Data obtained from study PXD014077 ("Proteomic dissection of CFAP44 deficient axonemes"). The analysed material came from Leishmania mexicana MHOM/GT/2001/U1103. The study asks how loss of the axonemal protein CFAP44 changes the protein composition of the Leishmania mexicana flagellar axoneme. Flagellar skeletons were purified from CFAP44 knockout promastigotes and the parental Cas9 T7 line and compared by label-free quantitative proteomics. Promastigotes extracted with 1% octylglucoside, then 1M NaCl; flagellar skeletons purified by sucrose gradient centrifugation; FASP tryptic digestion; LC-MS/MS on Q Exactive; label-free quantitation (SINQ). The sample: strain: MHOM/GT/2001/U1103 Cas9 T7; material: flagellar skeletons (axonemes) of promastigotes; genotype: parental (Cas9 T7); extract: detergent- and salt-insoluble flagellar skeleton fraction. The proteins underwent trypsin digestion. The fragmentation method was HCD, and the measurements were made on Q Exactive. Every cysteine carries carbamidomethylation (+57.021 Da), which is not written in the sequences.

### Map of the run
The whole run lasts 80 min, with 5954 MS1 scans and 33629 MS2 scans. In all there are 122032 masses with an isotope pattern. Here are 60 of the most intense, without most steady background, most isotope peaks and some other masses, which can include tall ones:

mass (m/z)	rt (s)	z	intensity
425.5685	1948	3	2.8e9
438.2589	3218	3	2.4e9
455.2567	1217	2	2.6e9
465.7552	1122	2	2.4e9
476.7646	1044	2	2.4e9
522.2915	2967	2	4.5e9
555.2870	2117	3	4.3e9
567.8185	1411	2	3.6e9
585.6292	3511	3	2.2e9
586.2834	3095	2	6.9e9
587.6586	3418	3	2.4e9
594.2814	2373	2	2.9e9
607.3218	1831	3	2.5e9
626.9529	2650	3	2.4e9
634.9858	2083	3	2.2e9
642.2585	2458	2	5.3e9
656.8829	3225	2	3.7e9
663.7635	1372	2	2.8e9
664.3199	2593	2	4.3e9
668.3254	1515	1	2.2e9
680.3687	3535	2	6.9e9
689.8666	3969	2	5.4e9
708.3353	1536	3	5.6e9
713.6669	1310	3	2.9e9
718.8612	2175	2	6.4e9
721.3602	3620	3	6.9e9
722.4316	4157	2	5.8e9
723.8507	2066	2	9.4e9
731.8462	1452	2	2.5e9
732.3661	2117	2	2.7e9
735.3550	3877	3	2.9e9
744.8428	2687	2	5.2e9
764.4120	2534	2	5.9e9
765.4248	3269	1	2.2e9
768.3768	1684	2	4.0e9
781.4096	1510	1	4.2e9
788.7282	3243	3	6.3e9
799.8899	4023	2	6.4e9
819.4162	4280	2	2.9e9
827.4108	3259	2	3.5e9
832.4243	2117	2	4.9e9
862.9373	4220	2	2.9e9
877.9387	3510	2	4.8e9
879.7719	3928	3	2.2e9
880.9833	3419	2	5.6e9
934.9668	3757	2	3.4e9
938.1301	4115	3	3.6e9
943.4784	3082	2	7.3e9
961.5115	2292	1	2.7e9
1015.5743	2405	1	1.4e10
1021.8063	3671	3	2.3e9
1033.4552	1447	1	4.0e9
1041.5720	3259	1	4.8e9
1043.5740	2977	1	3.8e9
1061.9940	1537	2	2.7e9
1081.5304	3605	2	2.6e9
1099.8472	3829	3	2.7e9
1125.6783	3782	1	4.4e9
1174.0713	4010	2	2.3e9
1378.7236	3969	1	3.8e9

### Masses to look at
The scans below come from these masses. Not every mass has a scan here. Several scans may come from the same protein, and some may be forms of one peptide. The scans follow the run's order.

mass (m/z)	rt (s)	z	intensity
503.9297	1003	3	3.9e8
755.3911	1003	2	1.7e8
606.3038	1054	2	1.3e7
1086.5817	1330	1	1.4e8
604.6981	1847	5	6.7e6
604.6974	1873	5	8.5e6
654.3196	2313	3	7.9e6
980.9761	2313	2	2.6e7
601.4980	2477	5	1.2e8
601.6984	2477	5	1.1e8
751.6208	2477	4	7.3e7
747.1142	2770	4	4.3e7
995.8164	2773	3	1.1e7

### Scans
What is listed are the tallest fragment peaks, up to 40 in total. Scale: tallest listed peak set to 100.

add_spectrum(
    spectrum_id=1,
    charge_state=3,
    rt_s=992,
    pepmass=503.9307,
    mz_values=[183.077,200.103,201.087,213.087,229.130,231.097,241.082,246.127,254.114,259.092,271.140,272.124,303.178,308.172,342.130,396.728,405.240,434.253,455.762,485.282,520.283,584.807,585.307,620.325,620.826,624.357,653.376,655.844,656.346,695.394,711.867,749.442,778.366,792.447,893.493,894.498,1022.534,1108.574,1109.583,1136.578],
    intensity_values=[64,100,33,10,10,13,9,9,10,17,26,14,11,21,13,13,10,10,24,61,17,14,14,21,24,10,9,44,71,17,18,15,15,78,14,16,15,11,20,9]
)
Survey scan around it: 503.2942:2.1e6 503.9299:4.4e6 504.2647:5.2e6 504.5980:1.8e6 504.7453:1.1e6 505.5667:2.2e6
Annotated peaks:
b2-NH3	183.08
b2	200.10
int(AE)	201.09
int(ET-H2O)	213.09
y2-NH3	229.13
int(ET)	231.10
int(EE-H2O)	241.08
b3-NH3	254.11
int(EE)	259.09
b3	271.14
int(AAE)	272.12
y8-NH3^2+	396.73
y8^2+	405.24
y9^2+	455.76
y5	485.28
y10^2+	520.28
y11^2+	584.81
y11^2+ isotope	585.31
y12^2+	620.33
y12^2+ isotope	620.83
y6-NH3	624.36
y13^2+	655.84
y7-NH3	695.39
y8-NH3	792.45
y9-NH3	893.49
y9-NH3 isotope	894.50
y10-NH3	1022.53
Proposed peptide: AQAAEETPARPAAAR
Probability: 99%
Source protein: Uncharacterized protein (LMXM_04_0050, E9AJY9)

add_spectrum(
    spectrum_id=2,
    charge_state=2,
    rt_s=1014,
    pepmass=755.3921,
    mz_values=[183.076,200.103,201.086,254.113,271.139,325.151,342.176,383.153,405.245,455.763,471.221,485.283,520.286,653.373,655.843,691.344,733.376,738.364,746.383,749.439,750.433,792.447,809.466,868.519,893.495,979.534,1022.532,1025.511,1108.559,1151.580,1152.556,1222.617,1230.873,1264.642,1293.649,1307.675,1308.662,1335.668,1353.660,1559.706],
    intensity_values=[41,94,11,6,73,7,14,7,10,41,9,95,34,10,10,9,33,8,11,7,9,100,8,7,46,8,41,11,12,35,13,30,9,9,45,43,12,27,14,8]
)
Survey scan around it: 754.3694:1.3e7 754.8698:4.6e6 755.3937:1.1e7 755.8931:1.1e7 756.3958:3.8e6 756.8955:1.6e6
Same neutral mass as scan 1, at another charge and at about the same time. Shared peaks include scan 1's b2, b3, y5, y8^2+, y9^2+, y10^2+ and y13^2+.
Annotated peaks:
b2-NH3	183.08
b2	200.10
int(AE)	201.09
b3-NH3	254.11
b3	271.14
b4-NH3	325.15
b4	342.18
y8^2+	405.25
y9^2+	455.76
b5	471.22
y5	485.28
y10^2+	520.29
y13^2+	655.84
p-H2O^2+	746.38
y8-NH3	792.45
y8	809.47
y9-NH3	893.50
y10-NH3	1022.53
b10	1025.51
y11-NH3	1151.58
y12-NH3	1222.62
b13	1264.64
y13-NH3	1293.65
a14	1307.68
b14	1335.67
Proposed peptide: AQAAEETPARPAAAR
Probability: 99%
Source protein: Uncharacterized protein (LMXM_04_0050, E9AJY9)

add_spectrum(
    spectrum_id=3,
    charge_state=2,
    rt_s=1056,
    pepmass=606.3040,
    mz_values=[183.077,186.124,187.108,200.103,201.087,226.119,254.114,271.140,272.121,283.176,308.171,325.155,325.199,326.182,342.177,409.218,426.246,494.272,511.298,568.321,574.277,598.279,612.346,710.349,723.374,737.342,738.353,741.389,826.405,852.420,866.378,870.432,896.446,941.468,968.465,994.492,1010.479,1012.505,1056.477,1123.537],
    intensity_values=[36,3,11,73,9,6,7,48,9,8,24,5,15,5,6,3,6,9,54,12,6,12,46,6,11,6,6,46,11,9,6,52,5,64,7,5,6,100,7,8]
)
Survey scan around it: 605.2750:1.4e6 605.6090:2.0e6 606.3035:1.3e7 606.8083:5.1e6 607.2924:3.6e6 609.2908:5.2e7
Against scan 2, this peptide measures about 298.18 Da lighter. Recurring here: that scan's b2, b3 and b4. Moved by the same mass: scan 2's y5 to 187.11 (y2 here), y8 to 511.30 (y5 here).
Annotated peaks:
b2-NH3	183.08
y2	187.11
b2	200.10
int(AE)	201.09
b3-NH3	254.11
b3	271.14
y3-H2O	325.20
y3-NH3	326.18
b4	342.18
int(TPAR)	426.25
y5-NH3	494.27
y5	511.30
y6	612.35
y7-H2O	723.37
y7	741.39
y8-H2O	852.42
y8	870.43
y9	941.47
y10-H2O	994.49
y10	1012.51
y11-NH3	1123.54
Proposed peptide: AQAAEETPARPA
Probability: 99%
Source protein: Uncharacterized protein (LMXM_04_0050, E9AJY9)

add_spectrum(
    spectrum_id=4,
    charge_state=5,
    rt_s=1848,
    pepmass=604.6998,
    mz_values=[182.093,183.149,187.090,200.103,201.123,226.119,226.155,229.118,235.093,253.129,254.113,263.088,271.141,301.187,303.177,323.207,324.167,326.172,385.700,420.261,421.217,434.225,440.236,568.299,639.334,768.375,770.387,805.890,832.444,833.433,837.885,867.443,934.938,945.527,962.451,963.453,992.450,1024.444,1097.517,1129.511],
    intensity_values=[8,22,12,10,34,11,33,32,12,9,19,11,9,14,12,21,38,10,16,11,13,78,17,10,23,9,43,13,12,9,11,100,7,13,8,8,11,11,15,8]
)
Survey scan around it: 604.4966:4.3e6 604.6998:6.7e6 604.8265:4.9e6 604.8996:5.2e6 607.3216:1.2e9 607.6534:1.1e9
Annotated peaks:
b2-H2O	182.09
b2	200.10
b3-H2O	253.13
b3-NH3	254.11
b3	271.14
y2	303.18
int(PPK)	323.21
b4-H2O	324.17
int(PLD)	326.17
int(PPPK)	420.26
b5-H2O	421.22
y3	440.24
y4	568.30
y5	639.33
y6	768.38
y13-CH4SO^2+	805.89
y13^2+	837.89
y16-CH4SO^2+	992.45
y16^2+	1024.44
y18-CH4SO^2+	1097.52
y18^2+	1129.51
Proposed peptide: QAAAPPPKPLDEEAEM[Oxidation]QRQFEAQHQR as its M+1 isotope
Probability: 90%
Source protein: Uncharacterized protein (LMXM_04_0050, E9AJY9)

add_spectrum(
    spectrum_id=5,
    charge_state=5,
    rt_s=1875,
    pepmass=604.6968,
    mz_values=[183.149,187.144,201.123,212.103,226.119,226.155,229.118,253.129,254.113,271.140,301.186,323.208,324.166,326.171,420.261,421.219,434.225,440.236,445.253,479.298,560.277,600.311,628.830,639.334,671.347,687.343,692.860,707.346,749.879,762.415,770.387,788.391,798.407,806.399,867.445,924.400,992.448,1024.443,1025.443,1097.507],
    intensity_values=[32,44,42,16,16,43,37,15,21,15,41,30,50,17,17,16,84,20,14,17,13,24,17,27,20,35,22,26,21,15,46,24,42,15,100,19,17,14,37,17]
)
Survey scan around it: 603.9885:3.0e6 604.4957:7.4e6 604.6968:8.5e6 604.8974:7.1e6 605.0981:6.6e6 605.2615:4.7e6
Annotated peaks:
b3-H2O	253.13
b3-NH3	254.11
b3	271.14
b4-H2O	324.17
b5-H2O	421.22
y3	440.24
y9^2+	600.31
y5	639.33
y16-CH4SO^2+	992.45
y16^2+	1024.44
Proposed peptide: QAAAPPPKPLDEEAEM[Oxidation]QRQFEAQHQR as its M+1 isotope
Probability: 60%
Source protein: Uncharacterized protein (LMXM_04_0050, E9AJY9), if the peptide is right

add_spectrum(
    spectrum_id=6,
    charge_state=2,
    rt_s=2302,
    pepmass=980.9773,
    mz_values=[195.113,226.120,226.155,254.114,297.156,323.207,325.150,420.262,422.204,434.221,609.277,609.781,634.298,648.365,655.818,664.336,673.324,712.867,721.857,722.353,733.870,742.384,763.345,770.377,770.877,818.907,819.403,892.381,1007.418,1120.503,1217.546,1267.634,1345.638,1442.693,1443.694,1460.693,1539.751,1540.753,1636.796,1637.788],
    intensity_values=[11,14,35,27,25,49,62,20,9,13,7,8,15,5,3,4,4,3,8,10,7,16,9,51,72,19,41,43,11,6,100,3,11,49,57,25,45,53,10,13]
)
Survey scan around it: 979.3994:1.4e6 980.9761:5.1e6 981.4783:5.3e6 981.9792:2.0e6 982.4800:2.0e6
Annotated peaks:
int(PP)	195.11
a3	226.12
int(PK)	226.16
b3	254.11
a4	297.16
int(PPK)	323.21
b4	325.15
int(PPPK)	420.26
b5	422.20
y3	434.22
y10^2+	609.28
y10^2+ isotope	609.78
y5	634.30
b13-NH3^2+	655.82
b13^2+	664.34
y11^2+	673.32
y12^2+	721.86
y12^2+ isotope	722.35
y6	763.35
y13^2+	770.38
y13^2+ isotope	770.88
y14^2+	818.91
y7	892.38
y8	1007.42
y9	1120.50
y10	1217.55
y11	1345.64
y12	1442.69
y12 isotope	1443.69
y13	1539.75
y13 isotope	1540.75
y14	1636.80
y14 isotope	1637.79
Proposed peptide: [Gln->pyro-Glu]-QAAAPPPKPLDEEAEMQR
Probability: 99%
Source protein: Uncharacterized protein (LMXM_04_0050, E9AJY9)

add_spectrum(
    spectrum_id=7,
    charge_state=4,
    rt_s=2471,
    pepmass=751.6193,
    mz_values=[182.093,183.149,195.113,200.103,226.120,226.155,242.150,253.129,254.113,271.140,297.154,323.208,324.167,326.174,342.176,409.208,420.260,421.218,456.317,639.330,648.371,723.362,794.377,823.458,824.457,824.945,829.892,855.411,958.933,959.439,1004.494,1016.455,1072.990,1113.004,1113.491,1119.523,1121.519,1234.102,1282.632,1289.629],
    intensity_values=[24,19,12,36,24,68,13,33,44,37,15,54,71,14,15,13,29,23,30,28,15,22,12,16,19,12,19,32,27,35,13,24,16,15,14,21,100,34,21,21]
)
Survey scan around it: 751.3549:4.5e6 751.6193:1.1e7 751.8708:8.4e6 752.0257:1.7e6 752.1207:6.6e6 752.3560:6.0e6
Annotated peaks:
b2-H2O	182.09
int(PP)	195.11
b2	200.10
int(PK)	226.16
b3-H2O	253.13
b3-NH3	254.11
b3	271.14
int(PPK)	323.21
b4-H2O	324.17
b4	342.18
int(PPPK)	420.26
b5-H2O	421.22
y5	639.33
int(PPKPLD)	648.37
y12^2+	794.38
y13^2+	829.89
y21^3+	855.41
y15^2+	958.93
y15^2+ isotope	959.44
y16^2+	1016.46
y17^2+	1072.99
y18-NH3^2+	1113.00
y18^2+	1121.52
y20^2+	1234.10
y21^2+	1282.63
Proposed peptide: QAAAPPPKPLDEEAEMQRQFEAQHQR as its M+1 isotope
Probability: 90%
Source protein: Uncharacterized protein (LMXM_04_0050, E9AJY9)

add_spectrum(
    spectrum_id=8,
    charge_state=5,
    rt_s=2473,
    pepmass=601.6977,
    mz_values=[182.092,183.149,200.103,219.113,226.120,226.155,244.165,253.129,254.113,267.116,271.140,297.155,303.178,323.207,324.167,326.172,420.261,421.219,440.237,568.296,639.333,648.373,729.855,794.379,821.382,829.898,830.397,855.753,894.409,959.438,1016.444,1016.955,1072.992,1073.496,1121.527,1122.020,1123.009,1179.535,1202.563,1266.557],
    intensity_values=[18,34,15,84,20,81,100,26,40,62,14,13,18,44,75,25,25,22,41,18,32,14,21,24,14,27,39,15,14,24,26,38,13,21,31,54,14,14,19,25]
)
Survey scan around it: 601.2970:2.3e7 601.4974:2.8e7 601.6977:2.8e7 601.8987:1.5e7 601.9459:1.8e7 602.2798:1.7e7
Annotated peaks:
b2-H2O	182.09
b2	200.10
b3-H2O	253.13
b3-NH3	254.11
b3	271.14
y2	303.18
int(PPK)	323.21
b4-H2O	324.17
int(PLD)	326.17
int(PPPK)	420.26
b5-H2O	421.22
y3	440.24
y4	568.30
y5	639.33
int(PPKPLD)	648.37
y11^2+	729.86
y12^2+	794.38
y13-NH3^2+	821.38
y13^2+	829.90
y13^2+ isotope	830.40
y14^2+	894.41
y16^2+	1016.44
y17^2+	1072.99
y17^2+ isotope	1073.50
y18^2+	1121.53
y18^2+ isotope	1122.02
Proposed peptide: QAAAPPPKPLDEEAEMQRQFEAQHQR as its M+2 isotope
Probability: 99%
Source protein: Uncharacterized protein (LMXM_04_0050, E9AJY9)

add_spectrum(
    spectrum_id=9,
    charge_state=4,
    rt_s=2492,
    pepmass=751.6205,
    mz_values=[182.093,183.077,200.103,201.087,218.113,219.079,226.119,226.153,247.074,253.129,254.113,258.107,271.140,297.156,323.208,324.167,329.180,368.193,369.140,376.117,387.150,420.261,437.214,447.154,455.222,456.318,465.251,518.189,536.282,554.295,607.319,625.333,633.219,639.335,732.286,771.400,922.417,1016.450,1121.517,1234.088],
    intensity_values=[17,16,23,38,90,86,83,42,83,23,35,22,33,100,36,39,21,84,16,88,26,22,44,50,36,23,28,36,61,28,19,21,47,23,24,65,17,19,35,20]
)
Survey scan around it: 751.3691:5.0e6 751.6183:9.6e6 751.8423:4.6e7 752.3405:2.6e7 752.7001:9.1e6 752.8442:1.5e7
Annotated peaks:
b2-H2O	182.09
b2-NH3	183.08
b2	200.10
b3-H2O	253.13
b3-NH3	254.11
b3	271.14
int(PPK)	323.21
b4-H2O	324.17
int(PPPK)	420.26
b6	536.28
y5	639.34
y16^2+	1016.45
y18^2+	1121.52
y20^2+	1234.09
Proposed peptide: QAAAPPPKPLDEEAEMQRQFEAQHQR as its M+1 isotope
Probability: 60%
Source protein: Uncharacterized protein (LMXM_04_0050, E9AJY9), if the peptide is right

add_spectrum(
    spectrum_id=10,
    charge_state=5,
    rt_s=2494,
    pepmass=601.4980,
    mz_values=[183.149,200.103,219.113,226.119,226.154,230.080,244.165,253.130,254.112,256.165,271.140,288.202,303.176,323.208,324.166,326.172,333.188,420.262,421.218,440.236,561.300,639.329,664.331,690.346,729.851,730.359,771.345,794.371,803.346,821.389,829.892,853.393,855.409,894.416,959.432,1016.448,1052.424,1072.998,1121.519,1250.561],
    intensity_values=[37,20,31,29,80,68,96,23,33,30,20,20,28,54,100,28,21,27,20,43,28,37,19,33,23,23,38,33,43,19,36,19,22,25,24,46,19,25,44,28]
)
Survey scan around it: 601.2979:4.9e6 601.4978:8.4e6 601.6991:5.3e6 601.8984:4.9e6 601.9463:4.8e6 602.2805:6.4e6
Annotated peaks:
b2	200.10
int(PK)	226.15
b3-H2O	253.13
b3-NH3	254.11
b3	271.14
y2	303.18
int(PPK)	323.21
b4-H2O	324.17
int(PLD)	326.17
int(PPPK)	420.26
b5-H2O	421.22
y3	440.24
y5	639.33
y10^2+	664.33
y11^2+	729.85
y11^2+ isotope	730.36
y12^2+	794.37
y13-NH3^2+	821.39
y13^2+	829.89
y21^3+	855.41
y14^2+	894.42
y16^2+	1016.45
y17^2+	1073.00
y18^2+	1121.52
Proposed peptide: QAAAPPPKPLDEEAEMQRQFEAQHQR as its M+1 isotope
Probability: 99%
Source protein: Uncharacterized protein (LMXM_04_0050, E9AJY9)

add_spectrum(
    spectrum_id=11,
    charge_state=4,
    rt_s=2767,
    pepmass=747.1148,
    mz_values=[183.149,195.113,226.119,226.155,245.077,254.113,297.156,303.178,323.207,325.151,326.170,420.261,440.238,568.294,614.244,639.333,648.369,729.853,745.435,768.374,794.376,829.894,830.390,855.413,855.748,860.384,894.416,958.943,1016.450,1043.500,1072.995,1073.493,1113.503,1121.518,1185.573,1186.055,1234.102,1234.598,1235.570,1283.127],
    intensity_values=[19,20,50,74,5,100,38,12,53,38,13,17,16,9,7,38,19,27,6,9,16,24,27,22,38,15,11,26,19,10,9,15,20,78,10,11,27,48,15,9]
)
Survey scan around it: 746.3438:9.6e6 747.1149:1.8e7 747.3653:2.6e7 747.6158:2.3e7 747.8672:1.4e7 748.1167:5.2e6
Relative to scan 6, this peptide measures about 1024.49 Da heavier. Shared peaks include that scan's b3 and b4. Moved by the same mass, divided by the ion's charge: scan 6's y10^2+ to 1121.52 (y18^2+ here), y11^2+ to 1185.57 (y19^2+ here), y12^2+ to 1234.10 (y20^2+ here).
Annotated peaks:
int(PP)	195.11
a3	226.12
int(PK)	226.16
int(DE)	245.08
b3	254.11
a4	297.16
y2	303.18
int(PPK)	323.21
b4	325.15
int(PLD)	326.17
int(PPPK)	420.26
y3	440.24
y4	568.29
y5	639.33
int(PPKPLD)	648.37
y11^2+	729.85
y6	768.37
y12^2+	794.38
b16^2+	829.89
b16^2+ isotope	830.39
y21^3+	855.41
y21^3+ isotope	855.75
y14^2+	894.42
y15^2+	958.94
y16^2+	1016.45
y8	1043.50
y17^2+	1073.00
y17^2+ isotope	1073.49
y18^2+	1121.52
y19^2+	1185.57
y20^2+	1234.10
y20^2+ isotope	1234.60
Proposed peptide: [Gln->pyro-Glu]-QAAAPPPKPLDEEAEMQRQFEAQHQR
Probability: 99%
Source protein: Uncharacterized protein (LMXM_04_0050, E9AJY9)

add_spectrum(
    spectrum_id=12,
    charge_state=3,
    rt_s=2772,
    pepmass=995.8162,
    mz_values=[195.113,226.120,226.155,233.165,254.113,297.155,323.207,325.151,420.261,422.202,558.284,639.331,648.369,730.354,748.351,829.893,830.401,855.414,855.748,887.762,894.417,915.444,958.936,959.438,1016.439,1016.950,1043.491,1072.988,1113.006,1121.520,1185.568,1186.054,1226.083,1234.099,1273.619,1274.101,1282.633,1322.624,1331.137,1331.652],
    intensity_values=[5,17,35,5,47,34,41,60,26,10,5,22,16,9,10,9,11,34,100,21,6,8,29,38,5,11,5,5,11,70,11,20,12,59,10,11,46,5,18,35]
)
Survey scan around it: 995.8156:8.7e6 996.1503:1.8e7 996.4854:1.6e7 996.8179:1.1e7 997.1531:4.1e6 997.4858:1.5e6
Same neutral mass as scan 11, in a different charge state and at about the same time. The peaks in common include that scan's y8, y14^2+, y15^2+, y16^2+, y17^2+, y18^2+, y19^2+ and y20^2+.
Annotated peaks:
int(PP)	195.11
a3	226.12
int(PK)	226.16
b3	254.11
a4	297.16
int(PPK)	323.21
b4	325.15
int(PPPK)	420.26
b5	422.20
y5	639.33
int(PPKPLD)	648.37
b16^2+	829.89
b16^2+ isotope	830.40
y14^2+	894.42
y7	915.44
y15^2+	958.94
y15^2+ isotope	959.44
y16^2+	1016.44
y8	1043.49
y17^2+	1072.99
y18-NH3^2+	1113.01
y18^2+	1121.52
y19^2+	1185.57
y20^2+	1234.10
b23^2+	1273.62
y21-NH3^2+	1274.10
y21^2+	1282.63
y22-NH3^2+	1322.62
y22^2+	1331.14
Proposed peptide: [Gln->pyro-Glu]-QAAAPPPKPLDEEAEMQRQFEAQHQR
Probability: 99%
Source protein: Uncharacterized protein (LMXM_04_0050, E9AJY9)

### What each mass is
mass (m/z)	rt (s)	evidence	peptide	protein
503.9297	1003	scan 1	AQAAEETPARPAAAR	Uncharacterized protein (E9AJY9)
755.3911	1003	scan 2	AQAAEETPARPAAAR	Uncharacterized protein (E9AJY9)
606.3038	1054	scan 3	AQAAEETPARPA	Uncharacterized protein (E9AJY9)
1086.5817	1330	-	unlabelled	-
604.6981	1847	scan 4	QAAAPPPKPLDEEAEM[Oxidation]QRQFEAQHQR as its M+1 isotope	Uncharacterized protein (E9AJY9)
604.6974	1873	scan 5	QAAAPPPKPLDEEAEM[Oxidation]QRQFEAQHQR as its M+1 isotope (uncertain)	Uncharacterized protein (E9AJY9), if the peptide is right
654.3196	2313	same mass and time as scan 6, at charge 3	[Gln->pyro-Glu]-QAAAPPPKPLDEEAEMQR	Uncharacterized protein (E9AJY9)
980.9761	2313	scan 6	[Gln->pyro-Glu]-QAAAPPPKPLDEEAEMQR	Uncharacterized protein (E9AJY9)
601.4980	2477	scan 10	QAAAPPPKPLDEEAEMQRQFEAQHQR as its M+1 isotope	Uncharacterized protein (E9AJY9)
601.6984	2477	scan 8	QAAAPPPKPLDEEAEMQRQFEAQHQR as its M+2 isotope	Uncharacterized protein (E9AJY9)
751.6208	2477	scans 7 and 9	QAAAPPPKPLDEEAEMQRQFEAQHQR as its M+1 isotope	Uncharacterized protein (E9AJY9)
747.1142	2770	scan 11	[Gln->pyro-Glu]-QAAAPPPKPLDEEAEMQRQFEAQHQR	Uncharacterized protein (E9AJY9)
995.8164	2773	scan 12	[Gln->pyro-Glu]-QAAAPPPKPLDEEAEMQRQFEAQHQR	Uncharacterized protein (E9AJY9)

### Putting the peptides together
- Scans 1, 2, 3, 4, 6, 7, 8, 10, 11 and 12: 4 peptides of Uncharacterized protein (LMXM_04_0050, E9AJY9). These scans cover residues 260-300 of its 524 residues. Scans 5 and 9 may belong here too.